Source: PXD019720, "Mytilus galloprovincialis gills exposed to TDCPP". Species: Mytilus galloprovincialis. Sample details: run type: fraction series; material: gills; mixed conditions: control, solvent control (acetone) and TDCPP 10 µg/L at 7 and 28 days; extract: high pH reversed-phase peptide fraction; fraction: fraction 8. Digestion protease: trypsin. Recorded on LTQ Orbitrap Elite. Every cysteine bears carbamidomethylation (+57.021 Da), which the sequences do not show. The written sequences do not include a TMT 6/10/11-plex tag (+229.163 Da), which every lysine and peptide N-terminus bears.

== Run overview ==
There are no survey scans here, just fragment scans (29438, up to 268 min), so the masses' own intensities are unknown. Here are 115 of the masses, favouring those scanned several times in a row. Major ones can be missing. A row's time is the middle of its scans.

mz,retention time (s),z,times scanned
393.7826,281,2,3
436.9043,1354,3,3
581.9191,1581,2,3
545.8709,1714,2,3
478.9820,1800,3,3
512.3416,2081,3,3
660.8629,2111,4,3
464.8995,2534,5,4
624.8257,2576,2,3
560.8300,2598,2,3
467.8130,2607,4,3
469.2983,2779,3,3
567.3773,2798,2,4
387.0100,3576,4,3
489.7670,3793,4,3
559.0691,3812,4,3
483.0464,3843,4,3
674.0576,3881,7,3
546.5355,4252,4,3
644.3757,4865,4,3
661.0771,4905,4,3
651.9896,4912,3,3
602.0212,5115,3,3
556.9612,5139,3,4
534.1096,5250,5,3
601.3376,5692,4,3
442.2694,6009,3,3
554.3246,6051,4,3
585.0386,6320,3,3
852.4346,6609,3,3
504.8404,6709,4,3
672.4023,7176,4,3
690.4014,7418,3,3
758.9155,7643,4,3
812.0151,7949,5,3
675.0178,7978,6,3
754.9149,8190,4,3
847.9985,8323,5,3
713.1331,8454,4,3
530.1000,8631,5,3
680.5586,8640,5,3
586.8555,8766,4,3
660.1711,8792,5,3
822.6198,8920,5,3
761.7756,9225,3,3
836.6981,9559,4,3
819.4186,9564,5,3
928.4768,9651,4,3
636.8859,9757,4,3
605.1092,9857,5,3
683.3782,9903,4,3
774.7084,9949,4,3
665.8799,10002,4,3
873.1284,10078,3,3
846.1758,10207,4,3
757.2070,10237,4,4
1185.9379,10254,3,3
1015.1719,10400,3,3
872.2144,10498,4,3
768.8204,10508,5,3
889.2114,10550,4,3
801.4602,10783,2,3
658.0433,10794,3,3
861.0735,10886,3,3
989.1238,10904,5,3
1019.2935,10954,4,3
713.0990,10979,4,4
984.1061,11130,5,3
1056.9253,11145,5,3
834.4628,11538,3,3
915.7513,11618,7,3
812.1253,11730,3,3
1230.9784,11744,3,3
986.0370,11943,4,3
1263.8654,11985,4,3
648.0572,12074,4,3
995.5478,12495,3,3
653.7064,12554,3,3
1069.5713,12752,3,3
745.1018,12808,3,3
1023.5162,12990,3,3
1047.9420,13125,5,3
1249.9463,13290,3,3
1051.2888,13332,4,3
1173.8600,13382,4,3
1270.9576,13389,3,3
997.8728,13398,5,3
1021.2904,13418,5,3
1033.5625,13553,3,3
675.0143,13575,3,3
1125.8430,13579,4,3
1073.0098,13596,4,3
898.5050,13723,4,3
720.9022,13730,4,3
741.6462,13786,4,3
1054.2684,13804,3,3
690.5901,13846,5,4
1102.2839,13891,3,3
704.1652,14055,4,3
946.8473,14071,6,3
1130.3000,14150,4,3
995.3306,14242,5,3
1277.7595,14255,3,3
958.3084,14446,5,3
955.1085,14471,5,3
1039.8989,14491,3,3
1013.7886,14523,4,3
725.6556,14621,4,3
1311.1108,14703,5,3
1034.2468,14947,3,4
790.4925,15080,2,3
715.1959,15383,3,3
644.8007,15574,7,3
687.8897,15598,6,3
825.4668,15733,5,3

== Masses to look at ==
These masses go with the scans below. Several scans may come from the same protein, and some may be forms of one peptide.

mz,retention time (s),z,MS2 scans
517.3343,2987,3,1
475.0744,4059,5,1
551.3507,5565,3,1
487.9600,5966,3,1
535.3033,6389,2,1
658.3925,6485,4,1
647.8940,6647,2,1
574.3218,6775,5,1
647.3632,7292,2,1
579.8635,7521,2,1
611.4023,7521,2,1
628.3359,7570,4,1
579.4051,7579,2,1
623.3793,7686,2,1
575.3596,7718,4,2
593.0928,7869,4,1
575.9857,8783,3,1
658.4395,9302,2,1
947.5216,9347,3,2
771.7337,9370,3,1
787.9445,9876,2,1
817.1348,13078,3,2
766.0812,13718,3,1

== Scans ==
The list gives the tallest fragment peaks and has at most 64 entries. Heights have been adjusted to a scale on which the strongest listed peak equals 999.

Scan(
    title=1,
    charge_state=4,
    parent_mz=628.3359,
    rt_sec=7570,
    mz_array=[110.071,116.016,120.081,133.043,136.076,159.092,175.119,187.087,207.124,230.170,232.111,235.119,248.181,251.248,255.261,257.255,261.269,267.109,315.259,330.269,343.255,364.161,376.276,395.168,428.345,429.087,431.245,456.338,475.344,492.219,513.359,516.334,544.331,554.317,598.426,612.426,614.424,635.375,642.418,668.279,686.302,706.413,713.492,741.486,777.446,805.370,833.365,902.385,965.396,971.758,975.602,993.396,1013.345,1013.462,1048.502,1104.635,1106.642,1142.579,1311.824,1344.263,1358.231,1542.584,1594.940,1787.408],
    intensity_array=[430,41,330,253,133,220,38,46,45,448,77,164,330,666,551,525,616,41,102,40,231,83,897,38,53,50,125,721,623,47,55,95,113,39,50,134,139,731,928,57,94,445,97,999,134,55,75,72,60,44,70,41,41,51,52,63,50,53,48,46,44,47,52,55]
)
Candidates: {"LIWVPHEQHGFCAACVK": "99%"}
Protein: Myosin heavy chain (MGAL_10B091605, A0A8B6F4D6)
Fragment assignments:
immonium H	110.071
immonium F	120.081
immonium C(cam)	133.043
immonium W	159.092
int(PH-CO)	207.124
cleaved tag	230.170
int(PH)	235.119
int(HE)	267.109
a1	315.259
b1	343.255
int(PHE)	364.161
y1	376.276
int(HEQ)	395.168
a2	428.345
b2	456.338
y2	475.344
int(PHEQ)	492.219
a3	614.424
y3	635.375
b3	642.418
int(PHEQHG)	686.302
y4	706.413
a4	713.492
b4	741.486
y5	777.446
b6	975.602
b7	1104.635

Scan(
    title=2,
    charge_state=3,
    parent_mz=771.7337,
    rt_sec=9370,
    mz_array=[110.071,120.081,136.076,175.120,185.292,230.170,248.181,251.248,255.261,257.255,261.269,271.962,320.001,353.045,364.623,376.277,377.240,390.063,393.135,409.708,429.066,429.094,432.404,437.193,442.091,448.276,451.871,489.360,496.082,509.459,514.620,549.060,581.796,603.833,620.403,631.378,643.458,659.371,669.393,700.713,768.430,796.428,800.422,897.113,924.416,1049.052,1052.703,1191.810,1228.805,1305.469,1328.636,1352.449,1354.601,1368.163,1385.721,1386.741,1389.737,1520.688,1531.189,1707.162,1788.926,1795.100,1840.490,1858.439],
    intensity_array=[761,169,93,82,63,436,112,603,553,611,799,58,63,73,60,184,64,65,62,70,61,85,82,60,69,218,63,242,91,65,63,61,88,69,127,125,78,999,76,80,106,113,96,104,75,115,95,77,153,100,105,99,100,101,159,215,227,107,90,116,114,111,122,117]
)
Candidates: {"FAPNHFSGYEQWMIK": "99%"}
Protein: Metalloendopeptidase (MGAL_10B038792, A0A8B6CNH6)
Fragment assignments:
immonium H	110.071
immonium F	120.081
immonium Y	136.076
cleaved tag	230.170
y1	376.277
b1	377.240
b2	448.276
y2	489.360
y3	620.403
a4	631.378
b4	659.371
b5	796.428

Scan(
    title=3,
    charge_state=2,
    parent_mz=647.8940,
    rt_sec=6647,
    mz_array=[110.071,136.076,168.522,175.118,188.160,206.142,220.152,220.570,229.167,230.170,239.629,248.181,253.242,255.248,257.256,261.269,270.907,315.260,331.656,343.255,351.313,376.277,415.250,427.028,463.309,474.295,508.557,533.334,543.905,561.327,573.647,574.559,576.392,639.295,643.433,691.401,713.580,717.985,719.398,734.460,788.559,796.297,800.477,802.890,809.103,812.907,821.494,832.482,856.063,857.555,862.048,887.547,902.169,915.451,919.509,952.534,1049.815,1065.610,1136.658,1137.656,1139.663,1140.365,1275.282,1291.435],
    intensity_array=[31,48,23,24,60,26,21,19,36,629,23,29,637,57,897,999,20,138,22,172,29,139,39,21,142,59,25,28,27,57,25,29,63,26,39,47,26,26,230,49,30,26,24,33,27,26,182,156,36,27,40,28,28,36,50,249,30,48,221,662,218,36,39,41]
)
Candidates: {"IMSSALSK": "99%"}
Protein: KOW domain-containing protein (MGAL_10B092394B, A0A8B6C7M5)
Fragment assignments:
cleaved tag	230.170
a1	315.260
b1	343.255
y1	376.277
y2	463.309
b2	474.295
a3	533.334
b3	561.327
y3	576.392
a5	691.401
b5	719.398
y5	734.460
y6	821.494
b6	832.482
b7	919.509
y7	952.534

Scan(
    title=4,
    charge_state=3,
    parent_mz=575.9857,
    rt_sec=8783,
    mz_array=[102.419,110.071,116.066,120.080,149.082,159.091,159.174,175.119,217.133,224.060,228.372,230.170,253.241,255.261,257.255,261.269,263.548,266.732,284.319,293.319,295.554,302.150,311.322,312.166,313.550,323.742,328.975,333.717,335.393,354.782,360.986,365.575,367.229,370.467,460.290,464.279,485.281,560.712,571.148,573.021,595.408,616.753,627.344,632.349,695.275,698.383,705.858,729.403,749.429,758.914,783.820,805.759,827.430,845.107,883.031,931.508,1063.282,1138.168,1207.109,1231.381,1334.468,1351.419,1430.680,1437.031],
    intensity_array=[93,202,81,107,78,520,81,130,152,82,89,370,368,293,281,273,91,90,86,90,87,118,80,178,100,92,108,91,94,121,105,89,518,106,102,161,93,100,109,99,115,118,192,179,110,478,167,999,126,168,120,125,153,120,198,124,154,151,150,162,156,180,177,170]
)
Candidates: {"HPYAWLPFGVGPR": "99%"}
Protein: Cytochrome P450, family 3, subfamily A (MGAL_10B069693, A0A8B6HSF8)
Fragment assignments:
immonium H	110.071
immonium F	120.080
immonium W	159.091
y1	175.119
cleaved tag	230.170
int(PFG)	302.150
y3-NH3	312.166
b1	367.229
b2	464.279
y5	485.281
b3	627.344
y6	632.349
b4	698.383
y7	729.403

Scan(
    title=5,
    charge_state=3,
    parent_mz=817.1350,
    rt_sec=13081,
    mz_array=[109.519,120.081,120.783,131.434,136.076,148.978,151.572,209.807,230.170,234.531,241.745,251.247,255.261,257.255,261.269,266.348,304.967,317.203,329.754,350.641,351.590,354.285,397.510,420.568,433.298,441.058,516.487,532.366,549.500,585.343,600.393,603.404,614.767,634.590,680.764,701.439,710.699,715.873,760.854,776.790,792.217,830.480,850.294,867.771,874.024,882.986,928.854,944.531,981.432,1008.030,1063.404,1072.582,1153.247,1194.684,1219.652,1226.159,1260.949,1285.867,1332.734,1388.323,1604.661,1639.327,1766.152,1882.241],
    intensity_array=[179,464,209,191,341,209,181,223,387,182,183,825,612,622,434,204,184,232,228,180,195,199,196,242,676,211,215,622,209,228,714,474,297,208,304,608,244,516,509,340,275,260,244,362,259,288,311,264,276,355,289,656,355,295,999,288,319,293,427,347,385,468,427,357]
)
Candidates: {"SGIITENQFICGLALAVGK": "99%"}
Protein: EF-hand domain-containing protein (MGAL_10B048345, A0A8B6EG16)
Fragment assignments:
immonium F	120.081
cleaved tag	230.170
b1	317.203
y2	433.298
y3	532.366
b4	600.393
y4	603.404
b5	701.439
b6	830.480
b7	944.531
b8	1072.582
b9	1219.652
b10	1332.734

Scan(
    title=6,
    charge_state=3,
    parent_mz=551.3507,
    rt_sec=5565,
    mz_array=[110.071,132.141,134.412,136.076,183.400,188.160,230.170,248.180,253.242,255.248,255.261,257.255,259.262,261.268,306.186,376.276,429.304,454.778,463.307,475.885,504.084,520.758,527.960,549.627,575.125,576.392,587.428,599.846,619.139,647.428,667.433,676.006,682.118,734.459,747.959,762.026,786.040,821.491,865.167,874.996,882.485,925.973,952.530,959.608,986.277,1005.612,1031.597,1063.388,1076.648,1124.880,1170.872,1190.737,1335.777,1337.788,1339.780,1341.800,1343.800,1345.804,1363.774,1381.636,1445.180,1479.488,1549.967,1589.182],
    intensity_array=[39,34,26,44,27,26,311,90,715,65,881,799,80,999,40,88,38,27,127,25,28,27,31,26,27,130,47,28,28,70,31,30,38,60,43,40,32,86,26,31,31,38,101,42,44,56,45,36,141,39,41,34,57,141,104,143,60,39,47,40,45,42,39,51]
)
Compared with scan 3, the neutral mass is about 357.26 Da heavier. The peaks in common include scan 3's y1, y2, y3, y5, y6 and y7. Moved by the same mass: scan 3's b5 to 1076.648 (b6 here).
Candidates: {"KIMSSALSK": "90%"}
Protein: KOW domain-containing protein (MGAL_10B092394B, A0A8B6C7M5)
Fragment assignments:
cleaved tag	230.170
y1	376.276
y2	463.307
y3	576.392
b1	587.428
y4	647.428
y5	734.459
y6	821.491
y7	952.530
b5	1005.612
b6	1076.648

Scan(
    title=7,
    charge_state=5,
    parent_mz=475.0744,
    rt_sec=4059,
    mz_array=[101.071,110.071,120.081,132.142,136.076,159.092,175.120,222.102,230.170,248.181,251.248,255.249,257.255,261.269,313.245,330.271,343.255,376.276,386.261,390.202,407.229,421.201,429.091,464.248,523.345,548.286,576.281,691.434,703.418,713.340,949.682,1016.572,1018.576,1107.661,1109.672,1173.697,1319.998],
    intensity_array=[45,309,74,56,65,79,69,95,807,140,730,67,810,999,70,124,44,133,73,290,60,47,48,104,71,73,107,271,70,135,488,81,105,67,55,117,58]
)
Candidates: {"CWHQKPTQRPAFK": "99%"}
Protein: Receptor-interacting serine/threonine-protein kinase 1 (MGAL_10B040088, A0A8B6D6Q9)
Fragment assignments:
immonium Q	101.071
immonium H	110.071
immonium F	120.081
immonium W	159.092
cleaved tag	230.170
y1	376.276
b1	390.202
b4^2	421.201
y2	523.345
a2	548.286
b2	576.281
y4	691.434
b3	713.340
y8	1173.697

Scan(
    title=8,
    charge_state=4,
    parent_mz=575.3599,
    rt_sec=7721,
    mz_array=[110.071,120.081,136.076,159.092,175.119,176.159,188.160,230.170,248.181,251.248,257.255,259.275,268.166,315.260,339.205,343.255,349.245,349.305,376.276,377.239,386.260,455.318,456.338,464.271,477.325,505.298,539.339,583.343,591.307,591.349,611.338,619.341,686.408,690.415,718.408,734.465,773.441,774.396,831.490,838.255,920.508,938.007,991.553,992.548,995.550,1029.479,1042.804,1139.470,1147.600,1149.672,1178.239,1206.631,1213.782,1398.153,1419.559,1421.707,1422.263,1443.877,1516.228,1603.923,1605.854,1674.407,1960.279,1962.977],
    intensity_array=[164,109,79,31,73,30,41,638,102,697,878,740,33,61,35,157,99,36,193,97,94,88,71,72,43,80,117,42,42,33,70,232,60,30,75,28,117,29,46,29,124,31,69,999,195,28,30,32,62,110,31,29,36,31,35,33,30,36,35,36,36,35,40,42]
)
Candidates: {"FQNVLPKPVAATPTK": "90%"}
Protein: Histone H2A (A0A166JUK2)
Fragment assignments:
immonium F	120.081
cleaved tag	230.170
a1	349.245
y1	376.276
b1	377.239
y2	477.325
b2	505.298
a3	591.349
b3	619.341
a4	690.415
b4	718.408
y10^2	734.465
b5	831.490

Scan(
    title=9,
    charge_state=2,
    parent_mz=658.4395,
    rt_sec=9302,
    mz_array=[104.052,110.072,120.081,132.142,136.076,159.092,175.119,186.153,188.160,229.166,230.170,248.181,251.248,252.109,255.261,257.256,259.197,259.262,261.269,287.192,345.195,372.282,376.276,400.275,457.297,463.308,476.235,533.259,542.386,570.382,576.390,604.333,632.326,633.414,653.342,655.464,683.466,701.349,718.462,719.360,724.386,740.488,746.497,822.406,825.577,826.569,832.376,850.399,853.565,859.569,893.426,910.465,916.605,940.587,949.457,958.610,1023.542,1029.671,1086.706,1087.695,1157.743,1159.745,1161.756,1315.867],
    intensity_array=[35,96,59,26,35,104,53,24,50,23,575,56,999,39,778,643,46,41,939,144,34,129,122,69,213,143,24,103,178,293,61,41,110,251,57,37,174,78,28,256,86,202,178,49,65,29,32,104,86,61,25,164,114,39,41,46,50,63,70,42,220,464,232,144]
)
Candidates: {"GLGLLGLSK": "99%"}
Protein: EF-hand domain-containing protein (MGAL_10B048345, A0A8B6EG16)
Fragment assignments:
cleaved tag	230.170
a1	259.197
b1	287.192
a2	372.282
y1	376.276
b2	400.275
b3	457.297
y2	463.308
a4	542.386
b4	570.382
y3	576.390
y4	633.414
b5	683.466
b6	740.488
y5	746.497
a7	825.577
b7	853.565
y7	916.605
p	1315.867

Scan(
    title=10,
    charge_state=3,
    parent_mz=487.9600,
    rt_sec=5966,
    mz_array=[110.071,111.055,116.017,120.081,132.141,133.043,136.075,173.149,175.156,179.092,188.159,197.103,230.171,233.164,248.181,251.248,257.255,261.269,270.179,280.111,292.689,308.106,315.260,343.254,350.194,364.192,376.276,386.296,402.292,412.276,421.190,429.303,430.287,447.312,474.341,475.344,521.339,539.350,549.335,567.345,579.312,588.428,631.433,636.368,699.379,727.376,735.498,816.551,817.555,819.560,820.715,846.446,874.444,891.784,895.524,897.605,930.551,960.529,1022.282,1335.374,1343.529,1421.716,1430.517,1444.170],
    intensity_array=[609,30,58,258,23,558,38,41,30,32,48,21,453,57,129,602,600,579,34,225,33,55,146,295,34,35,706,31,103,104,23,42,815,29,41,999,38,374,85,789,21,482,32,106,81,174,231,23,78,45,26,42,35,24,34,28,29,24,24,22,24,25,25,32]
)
Candidates: {"LSHCFIVK": "99%"}
Protein: acetate--CoA ligase (MGAL_10B092224B, A0A8B6DFQ1)
Fragment assignments:
immonium H	110.071
immonium F	120.081
immonium C(cam)	133.043
cleaved tag	230.171
int(CF-CO)	280.111
int(CF)	308.106
a1	315.260
b1	343.254
b4^2	364.192
y1	376.276
a2	402.292
b2-H2O	412.276
int(CFI)	421.190
b2	430.287
y2	475.344
a3	539.350
b3-H2O	549.335
b3	567.345
y3	588.428
a4	699.379
b4	727.376
y4	735.498
a5	846.446
b5	874.444
y5	895.524

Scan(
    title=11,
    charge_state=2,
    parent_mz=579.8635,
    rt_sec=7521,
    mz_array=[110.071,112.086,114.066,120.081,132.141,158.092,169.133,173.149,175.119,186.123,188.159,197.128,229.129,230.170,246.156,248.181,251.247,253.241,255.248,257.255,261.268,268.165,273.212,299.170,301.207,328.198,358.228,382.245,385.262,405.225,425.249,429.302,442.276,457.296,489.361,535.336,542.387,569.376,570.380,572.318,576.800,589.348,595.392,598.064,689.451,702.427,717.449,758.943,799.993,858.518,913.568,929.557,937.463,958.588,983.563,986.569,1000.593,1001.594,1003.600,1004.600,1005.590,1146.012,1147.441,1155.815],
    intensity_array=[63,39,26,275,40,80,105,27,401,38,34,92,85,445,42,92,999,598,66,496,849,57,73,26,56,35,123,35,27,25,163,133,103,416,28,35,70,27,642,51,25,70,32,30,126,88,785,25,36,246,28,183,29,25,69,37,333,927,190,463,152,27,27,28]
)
Candidates: {"AGVLFPVAR": "99%"}
Protein: Histone H2A (A0A166JUK2)
Fragment assignments:
immonium R-NH3	112.086
immonium F	120.081
y1-NH3	158.092
y1	175.119
y2-NH3	229.129
cleaved tag	230.170
y2	246.156
int(PVA)	268.165
a1	273.212
b1	301.207
y3-NH3	328.198
b2	358.228
y4-NH3	425.249
a3	429.302
y4	442.276
b3	457.296
a4	542.387
b4	570.380
y5-NH3	572.318
y5	589.348
a5	689.451
y6	702.427
b5	717.449
y8	858.518
b7	913.568

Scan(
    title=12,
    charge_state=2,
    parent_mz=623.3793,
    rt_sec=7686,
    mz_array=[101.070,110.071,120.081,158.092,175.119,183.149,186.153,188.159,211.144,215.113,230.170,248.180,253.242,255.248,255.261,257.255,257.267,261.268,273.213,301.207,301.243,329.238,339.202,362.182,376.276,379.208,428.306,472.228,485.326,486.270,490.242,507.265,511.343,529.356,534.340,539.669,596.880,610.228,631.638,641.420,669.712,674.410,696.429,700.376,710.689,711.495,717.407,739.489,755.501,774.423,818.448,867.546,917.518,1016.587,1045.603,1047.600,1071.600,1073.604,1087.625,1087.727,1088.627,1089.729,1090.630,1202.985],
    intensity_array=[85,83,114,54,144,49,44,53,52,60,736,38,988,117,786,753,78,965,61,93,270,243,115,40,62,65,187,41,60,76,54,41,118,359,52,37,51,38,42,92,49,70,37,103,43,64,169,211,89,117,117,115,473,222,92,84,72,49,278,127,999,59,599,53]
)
Candidates: {"VVTPLQFGR": "99%"}
Protein: EF-hand domain-containing protein (MGAL_10B048345, A0A8B6EG16)
Fragment assignments:
immonium Q	101.070
immonium F	120.081
y1-NH3	158.092
y1	175.119
y2-NH3	215.113
cleaved tag	230.170
a1	301.243
b1	329.238
int(PLQ)	339.202
y3-NH3	362.182
y3	379.208
b2	428.306
int(PLQF)	486.270
y4-NH3	490.242
y4	507.265
b3-H2O	511.343
b3	529.356
y6-NH3	700.376
a5	711.495
y6	717.407
b5	739.489
y7	818.448
b6	867.546
y8	917.518

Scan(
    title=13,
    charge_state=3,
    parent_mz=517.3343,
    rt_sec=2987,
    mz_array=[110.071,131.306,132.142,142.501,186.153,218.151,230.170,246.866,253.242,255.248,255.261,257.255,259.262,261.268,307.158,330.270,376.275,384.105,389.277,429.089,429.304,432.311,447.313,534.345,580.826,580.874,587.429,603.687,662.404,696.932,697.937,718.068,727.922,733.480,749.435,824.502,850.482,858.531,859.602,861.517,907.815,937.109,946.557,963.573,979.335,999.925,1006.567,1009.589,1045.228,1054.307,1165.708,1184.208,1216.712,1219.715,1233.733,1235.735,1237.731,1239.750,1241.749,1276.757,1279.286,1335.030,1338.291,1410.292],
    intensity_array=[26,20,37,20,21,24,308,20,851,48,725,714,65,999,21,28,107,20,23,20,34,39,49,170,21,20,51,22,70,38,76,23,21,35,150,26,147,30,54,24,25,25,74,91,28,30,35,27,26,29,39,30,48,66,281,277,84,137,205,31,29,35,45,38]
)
Candidates: {"KITSQSAK": "90%"}
Protein: Histone H2A (A0A166JUK2)
Fragment assignments:
cleaved tag	230.170
y1	376.275
y2-H2O	429.304
y2	447.313
y3	534.345
b1	587.429
y4	662.404
y5	749.435
y6	850.482
y7	963.573

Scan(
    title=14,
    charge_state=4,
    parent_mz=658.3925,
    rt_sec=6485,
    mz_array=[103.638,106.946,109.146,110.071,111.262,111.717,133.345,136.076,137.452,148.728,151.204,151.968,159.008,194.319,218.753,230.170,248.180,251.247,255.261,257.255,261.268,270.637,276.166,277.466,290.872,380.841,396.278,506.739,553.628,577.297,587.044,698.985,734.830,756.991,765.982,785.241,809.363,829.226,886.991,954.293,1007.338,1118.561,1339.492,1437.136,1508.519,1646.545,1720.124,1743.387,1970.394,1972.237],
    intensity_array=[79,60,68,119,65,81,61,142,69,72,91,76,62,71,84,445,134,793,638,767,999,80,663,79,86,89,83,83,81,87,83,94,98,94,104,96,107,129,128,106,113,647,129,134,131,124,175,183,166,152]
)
Candidates: {"KVQPPFKPLVTSETDTR": "35%"}
Protein: ATP-binding cassette, subfamily A (ABC1), member 1 (MGAL_10B083528, A0A8B6F162), if the peptide is right
Fragment assignments:
cleaved tag	230.170
y2	276.166
b7^2	756.991
y7	809.363
y10	1118.561

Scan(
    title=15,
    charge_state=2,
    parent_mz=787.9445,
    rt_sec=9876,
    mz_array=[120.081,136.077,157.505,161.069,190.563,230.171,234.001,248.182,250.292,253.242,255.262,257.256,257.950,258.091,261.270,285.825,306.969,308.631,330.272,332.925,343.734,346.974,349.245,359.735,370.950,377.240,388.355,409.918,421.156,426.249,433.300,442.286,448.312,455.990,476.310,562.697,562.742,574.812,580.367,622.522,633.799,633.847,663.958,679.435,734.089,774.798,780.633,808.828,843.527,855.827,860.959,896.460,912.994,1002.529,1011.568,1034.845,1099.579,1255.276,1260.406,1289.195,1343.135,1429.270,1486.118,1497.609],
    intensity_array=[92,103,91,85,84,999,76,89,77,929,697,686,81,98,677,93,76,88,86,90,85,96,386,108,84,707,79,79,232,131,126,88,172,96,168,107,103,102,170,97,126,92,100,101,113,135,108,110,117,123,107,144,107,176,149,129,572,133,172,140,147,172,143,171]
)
Candidates: {"FVPCYVFGK": "99%"}
Protein: Uncharacterized protein (MGAL_10B073561, A0A8B6DSD9)
Fragment assignments:
immonium F	120.081
immonium Y	136.077
cleaved tag	230.171
a1	349.245
b1	377.240
int(PCY)	421.156
y2	433.300
a2	448.312
b2	476.310
y3	580.367
y4	679.435
b5	896.460
y6	1002.529
y7	1099.579

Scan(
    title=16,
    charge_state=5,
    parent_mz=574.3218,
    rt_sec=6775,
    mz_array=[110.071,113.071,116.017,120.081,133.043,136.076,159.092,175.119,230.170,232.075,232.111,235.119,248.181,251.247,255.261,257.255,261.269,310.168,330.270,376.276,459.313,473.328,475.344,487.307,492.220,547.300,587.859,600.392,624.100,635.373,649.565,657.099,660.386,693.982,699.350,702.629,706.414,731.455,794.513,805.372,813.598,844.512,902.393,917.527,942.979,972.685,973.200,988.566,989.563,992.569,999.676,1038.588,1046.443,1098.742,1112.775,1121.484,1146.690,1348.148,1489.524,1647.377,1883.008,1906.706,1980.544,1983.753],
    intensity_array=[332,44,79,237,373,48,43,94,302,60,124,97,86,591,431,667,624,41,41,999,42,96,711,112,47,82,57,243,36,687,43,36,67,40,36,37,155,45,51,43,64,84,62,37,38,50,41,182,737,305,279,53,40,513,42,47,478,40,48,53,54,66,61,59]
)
Against scan 1, the neutral mass is about 357.26 Da heavier. Recurring here: scan 1's y1, y2, y3 and y4. Moved by the same mass: that scan's b2 to 813.598 (b3 here), b3 to 999.676 (b4 here), b4 to 1098.742 (b5 here).
Candidates: {"KLIWVPHEQHGFCAACVK": "90%"}
Protein: Myosin heavy chain (MGAL_10B091605, A0A8B6F4D6)
Fragment assignments:
immonium H	110.071
immonium F	120.081
immonium C(cam)	133.043
immonium W	159.092
cleaved tag	230.170
y1	376.276
y2	475.344
int(PHEQ)	492.220
y3	635.373
y4	706.414
b8^2	731.455
b3	813.598
b4	999.676
b5	1098.742

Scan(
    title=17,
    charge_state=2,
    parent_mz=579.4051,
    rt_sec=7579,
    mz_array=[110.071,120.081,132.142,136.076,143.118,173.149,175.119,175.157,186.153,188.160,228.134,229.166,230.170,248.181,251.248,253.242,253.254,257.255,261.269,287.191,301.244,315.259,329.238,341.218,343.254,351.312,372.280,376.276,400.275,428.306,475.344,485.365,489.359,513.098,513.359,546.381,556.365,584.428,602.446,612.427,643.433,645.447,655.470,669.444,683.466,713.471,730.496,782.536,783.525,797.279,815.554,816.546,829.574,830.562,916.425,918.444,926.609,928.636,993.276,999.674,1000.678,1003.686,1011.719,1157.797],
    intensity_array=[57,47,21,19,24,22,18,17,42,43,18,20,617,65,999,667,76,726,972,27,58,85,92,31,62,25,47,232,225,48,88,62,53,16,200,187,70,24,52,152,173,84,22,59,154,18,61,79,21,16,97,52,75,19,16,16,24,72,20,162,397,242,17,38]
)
Candidates: {"LGLVAVK": "80%"}
Protein: Receptor-interacting serine/threonine-protein kinase 1 (MGAL_10B040088, A0A8B6D6Q9), if the peptide is right
Fragment assignments:
cleaved tag	230.170
a1	315.259
int(GLVA)	341.218
b1	343.254
a2	372.280
y1	376.276
b2	400.275
y2	475.344
a3	485.365
b3	513.359
y3	546.381
b4	612.427
y4	645.447
a5	655.470
b5	683.466
b6	782.536
y6	815.554
p	1157.797

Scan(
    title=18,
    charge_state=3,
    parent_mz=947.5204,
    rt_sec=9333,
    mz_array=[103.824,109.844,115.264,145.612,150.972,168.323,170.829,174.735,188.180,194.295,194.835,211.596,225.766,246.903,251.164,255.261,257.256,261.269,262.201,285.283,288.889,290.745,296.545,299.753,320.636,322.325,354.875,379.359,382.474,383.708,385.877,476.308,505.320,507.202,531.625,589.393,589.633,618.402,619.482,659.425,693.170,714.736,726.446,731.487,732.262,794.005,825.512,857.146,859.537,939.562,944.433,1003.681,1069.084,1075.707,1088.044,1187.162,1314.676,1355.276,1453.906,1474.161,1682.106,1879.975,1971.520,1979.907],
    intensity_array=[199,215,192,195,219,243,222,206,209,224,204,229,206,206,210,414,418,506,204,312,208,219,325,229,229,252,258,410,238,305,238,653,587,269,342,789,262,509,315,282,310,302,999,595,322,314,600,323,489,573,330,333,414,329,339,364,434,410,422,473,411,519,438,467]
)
Candidates: {"FVIHVNSPTWGANNSQQLLEK": "90%"}
Protein: a variant or close relative of Histone H2A (A0A166JUK2)
Fragment assignments:
b2	476.308
y2	505.320
b3	589.393
y3	618.402
b4	726.446
y4	731.487
b5	825.512
y5	859.537
b6	939.562

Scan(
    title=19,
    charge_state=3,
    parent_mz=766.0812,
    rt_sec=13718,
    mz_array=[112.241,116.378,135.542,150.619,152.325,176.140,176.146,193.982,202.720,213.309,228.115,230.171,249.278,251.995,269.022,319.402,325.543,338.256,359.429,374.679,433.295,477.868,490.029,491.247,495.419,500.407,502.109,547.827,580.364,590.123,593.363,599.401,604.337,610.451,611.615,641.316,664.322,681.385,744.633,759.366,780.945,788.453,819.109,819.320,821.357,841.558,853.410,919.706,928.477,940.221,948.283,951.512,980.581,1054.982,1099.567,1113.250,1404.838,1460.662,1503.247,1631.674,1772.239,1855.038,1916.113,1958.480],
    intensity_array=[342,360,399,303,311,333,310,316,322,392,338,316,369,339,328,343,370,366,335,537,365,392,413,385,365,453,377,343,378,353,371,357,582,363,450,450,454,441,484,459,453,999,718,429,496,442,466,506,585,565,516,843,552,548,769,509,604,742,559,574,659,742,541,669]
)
Against scan 15, the neutral mass is about 721.35 Da heavier. Recurring here: that scan's y2, y3 and y7.
Candidates: {"TCIIAYFVPCYVFGK": "90%"}
Protein: Uncharacterized protein (MGAL_10B073561, A0A8B6DSD9)
Fragment assignments:
cleaved tag	230.171
y2	433.295
b2	491.247
y3	580.364
b3	604.337
b5	788.453
b6	951.512
y7	1099.567

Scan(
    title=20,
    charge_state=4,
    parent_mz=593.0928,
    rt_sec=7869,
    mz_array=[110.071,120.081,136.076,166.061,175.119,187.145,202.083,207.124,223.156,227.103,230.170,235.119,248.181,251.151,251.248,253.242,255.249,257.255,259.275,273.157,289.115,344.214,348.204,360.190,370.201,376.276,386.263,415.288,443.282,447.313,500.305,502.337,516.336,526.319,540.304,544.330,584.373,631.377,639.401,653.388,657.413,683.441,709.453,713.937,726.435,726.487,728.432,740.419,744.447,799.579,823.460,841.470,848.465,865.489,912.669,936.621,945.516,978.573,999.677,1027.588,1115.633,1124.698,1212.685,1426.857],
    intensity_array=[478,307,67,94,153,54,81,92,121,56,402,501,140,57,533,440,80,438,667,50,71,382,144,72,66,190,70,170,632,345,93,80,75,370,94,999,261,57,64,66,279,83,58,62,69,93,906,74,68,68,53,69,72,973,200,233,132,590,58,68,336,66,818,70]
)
Candidates: {"NVTISSGGVLPHIHPELLTR": "99%"}
Protein: Histone H2A (A0A166JUK2)
Fragment assignments:
immonium H	110.071
y1	175.119
int(SGG)	202.083
int(PH-CO)	207.124
int(HI-CO)	223.156
int(PE)	227.103
cleaved tag	230.170
int(PH)	235.119
int(HI)	251.151
int(SSGG)	289.115
b1	344.214
int(LPH)	348.204
a2	415.288
b2	443.282
y4	502.337
a3	516.336
b3-H2O	526.319
b3	544.330
y5	631.377
b4-H2O	639.401
b4	657.413
b5-H2O	726.435
y6	728.432
b5	744.447
y7-NH3	848.465
y7	865.489
b8	945.516
y8	978.573
y9	1115.633
y10	1212.685

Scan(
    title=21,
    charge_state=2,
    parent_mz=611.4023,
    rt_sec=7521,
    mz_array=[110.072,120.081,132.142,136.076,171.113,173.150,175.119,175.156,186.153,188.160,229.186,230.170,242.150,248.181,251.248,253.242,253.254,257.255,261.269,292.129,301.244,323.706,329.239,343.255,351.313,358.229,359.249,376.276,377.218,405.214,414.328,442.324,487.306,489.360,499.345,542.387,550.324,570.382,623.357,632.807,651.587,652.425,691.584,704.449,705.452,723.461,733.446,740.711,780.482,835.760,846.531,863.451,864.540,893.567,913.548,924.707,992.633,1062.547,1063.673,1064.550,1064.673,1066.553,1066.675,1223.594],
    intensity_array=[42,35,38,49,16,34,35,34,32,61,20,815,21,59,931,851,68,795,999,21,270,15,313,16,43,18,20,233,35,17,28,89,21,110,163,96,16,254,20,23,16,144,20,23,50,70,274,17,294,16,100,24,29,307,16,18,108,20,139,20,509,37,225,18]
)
Candidates: {"VLGAYIK": "98%"}
Protein: Cytosolic nonspecific dipeptidase (MGAL_10B057153, A0A8B6GU63)
Fragment assignments:
immonium Y	136.076
cleaved tag	230.170
int(LGA)	242.150
int(GAY)	292.129
a1	301.244
b1	329.239
y1-NH3	359.249
y1	376.276
int(LGAY)	405.214
a2	414.328
b2	442.324
y2	489.360
b3	499.345
a4	542.387
b4	570.382
y3	652.425
y4-H2O	705.452
y4	723.461
b5	733.446
y5	780.482
b6	846.531
y6	893.567

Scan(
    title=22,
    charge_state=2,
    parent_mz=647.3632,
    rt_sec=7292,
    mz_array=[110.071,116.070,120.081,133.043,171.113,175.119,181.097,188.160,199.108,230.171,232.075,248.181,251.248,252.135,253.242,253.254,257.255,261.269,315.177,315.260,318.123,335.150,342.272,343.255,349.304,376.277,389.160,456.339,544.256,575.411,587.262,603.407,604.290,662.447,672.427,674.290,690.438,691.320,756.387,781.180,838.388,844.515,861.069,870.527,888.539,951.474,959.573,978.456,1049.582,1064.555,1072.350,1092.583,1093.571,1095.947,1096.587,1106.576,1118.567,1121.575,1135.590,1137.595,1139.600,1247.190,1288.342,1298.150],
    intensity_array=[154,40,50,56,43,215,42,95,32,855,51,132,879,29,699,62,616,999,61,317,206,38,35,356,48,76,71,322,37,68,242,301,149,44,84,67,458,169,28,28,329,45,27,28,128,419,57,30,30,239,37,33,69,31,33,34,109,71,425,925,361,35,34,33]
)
Candidates: {"ILFSPTACR": "99%"}
Protein: Receptor-interacting serine/threonine-protein kinase 1 (MGAL_10B040088, A0A8B6D6Q9)
Fragment assignments:
immonium F	120.081
immonium C(cam)	133.043
y1	175.119
cleaved tag	230.171
a1	315.260
y2-NH3	318.123
y2	335.150
b1	343.255
y3-NH3	389.160
b2	456.339
a3	575.411
y5-NH3	587.262
b3	603.407
y5	604.290
a4	662.447
b4-H2O	672.427
y6-NH3	674.290
b4	690.438
y6	691.320
y7	838.388
b6-H2O	870.527
b6	888.539
y8	951.474
b7	959.573

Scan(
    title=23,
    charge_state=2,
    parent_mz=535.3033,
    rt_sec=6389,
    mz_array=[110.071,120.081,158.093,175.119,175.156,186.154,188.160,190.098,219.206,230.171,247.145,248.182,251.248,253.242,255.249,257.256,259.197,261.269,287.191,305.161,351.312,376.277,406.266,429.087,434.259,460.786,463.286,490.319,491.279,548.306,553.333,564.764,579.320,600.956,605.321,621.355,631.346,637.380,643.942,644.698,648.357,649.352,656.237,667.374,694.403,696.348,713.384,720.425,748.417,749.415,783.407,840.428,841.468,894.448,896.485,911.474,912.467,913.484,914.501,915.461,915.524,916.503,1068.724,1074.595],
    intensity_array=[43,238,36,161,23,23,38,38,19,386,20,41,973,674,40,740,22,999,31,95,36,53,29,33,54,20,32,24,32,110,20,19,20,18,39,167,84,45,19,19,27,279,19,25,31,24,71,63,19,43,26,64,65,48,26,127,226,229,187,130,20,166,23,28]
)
Candidates: {"GGFGTVFR": "98%"}
Protein: Receptor-interacting serine/threonine-protein kinase 1 (MGAL_10B040088, A0A8B6D6Q9)
Fragment assignments:
immonium F	120.081
y1-NH3	158.093
y1	175.119
cleaved tag	230.171
a1	259.197
b1	287.191
y2-NH3	305.161
a3	463.286
b3	491.279
b4	548.306
y5	579.320
a5	621.355
b5-H2O	631.346
b5	649.352
a6	720.425
b6	748.417
y7	783.407

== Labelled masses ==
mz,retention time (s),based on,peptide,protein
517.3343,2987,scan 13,KITSQSAK,Histone H2A (A0A166JUK2)
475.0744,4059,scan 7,CWHQKPTQRPAFK,Receptor-interacting serine/threonine-protein kinase 1 (A0A8B6D6Q9)
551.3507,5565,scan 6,KIMSSALSK,KOW domain-containing protein (A0A8B6C7M5)
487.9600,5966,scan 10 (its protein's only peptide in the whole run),LSHCFIVK,acetate--CoA ligase (A0A8B6DFQ1) (rests on one peptide)
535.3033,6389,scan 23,GGFGTVFR,Receptor-interacting serine/threonine-protein kinase 1 (A0A8B6D6Q9)
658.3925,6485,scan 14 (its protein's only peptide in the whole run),KVQPPFKPLVTSETDTR (only a guess),"ATP-binding cassette, subfamily A (ABC1), member 1 (A0A8B6F162), if the peptide is right (rests on one peptide)"
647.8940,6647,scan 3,IMSSALSK,KOW domain-containing protein (A0A8B6C7M5)
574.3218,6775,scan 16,KLIWVPHEQHGFCAACVK,Myosin heavy chain (A0A8B6F4D6)
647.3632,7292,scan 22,ILFSPTACR,Receptor-interacting serine/threonine-protein kinase 1 (A0A8B6D6Q9)
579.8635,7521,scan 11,AGVLFPVAR,Histone H2A (A0A166JUK2)
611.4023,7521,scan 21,VLGAYIK,Cytosolic nonspecific dipeptidase (A0A8B6GU63)
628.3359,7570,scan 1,LIWVPHEQHGFCAACVK,Myosin heavy chain (A0A8B6F4D6)
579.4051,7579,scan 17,LGLVAVK (uncertain),"Receptor-interacting serine/threonine-protein kinase 1 (A0A8B6D6Q9), if the peptide is right"
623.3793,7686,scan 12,VVTPLQFGR,EF-hand domain-containing protein (A0A8B6EG16)
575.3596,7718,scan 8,FQNVLPKPVAATPTK,Histone H2A (A0A166JUK2)
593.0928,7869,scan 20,NVTISSGGVLPHIHPELLTR,Histone H2A (A0A166JUK2)
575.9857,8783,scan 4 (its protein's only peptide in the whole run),HPYAWLPFGVGPR,"Cytochrome P450, family 3, subfamily A (A0A8B6HSF8) (rests on one peptide)"
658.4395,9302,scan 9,GLGLLGLSK,EF-hand domain-containing protein (A0A8B6EG16)
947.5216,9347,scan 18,FVIHVNSPTWGANNSQQLLEK,a variant or close relative of Histone H2A (A0A166JUK2)
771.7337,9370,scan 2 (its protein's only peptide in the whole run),FAPNHFSGYEQWMIK,Metalloendopeptidase (A0A8B6CNH6) (rests on one peptide)
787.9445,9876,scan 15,FVPCYVFGK,Uncharacterized protein (A0A8B6DSD9)
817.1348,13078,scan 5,SGIITENQFICGLALAVGK,EF-hand domain-containing protein (A0A8B6EG16)
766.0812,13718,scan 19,TCIIAYFVPCYVFGK,Uncharacterized protein (A0A8B6DSD9)

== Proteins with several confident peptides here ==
- Scans 1 and 16: 2 peptides of Myosin heavy chain (MGAL_10B091605, A0A8B6F4D6). These scans cover residues 37-54 of its 216 residues.
- Scans 3 and 6: 2 peptides of KOW domain-containing protein (MGAL_10B092394B, A0A8B6C7M5). These scans cover residues 250-258 of its 351 residues.
- Scans 5, 9 and 12: 3 peptides of EF-hand domain-containing protein (MGAL_10B048345, A0A8B6EG16). These scans cover residues 269-287, 393-401 and 517-525 of its 927 residues.
- Scans 7, 22 and 23: 3 peptides of Receptor-interacting serine/threonine-protein kinase 1 (MGAL_10B040088, A0A8B6D6Q9). These scans cover residues 26-33, 264-276 and 393-401 of its 1051 residues. Scan 17 may belong here too.
- Scans 8, 11, 13, 18 and 20: 5 peptides of Histone H2A (A0A166JUK2) or of its close relatives.
- Scans 15 and 19: 2 peptides of Uncharacterized protein (MGAL_10B073561, A0A8B6DSD9). These scans cover residues 17-31 of its 108 residues.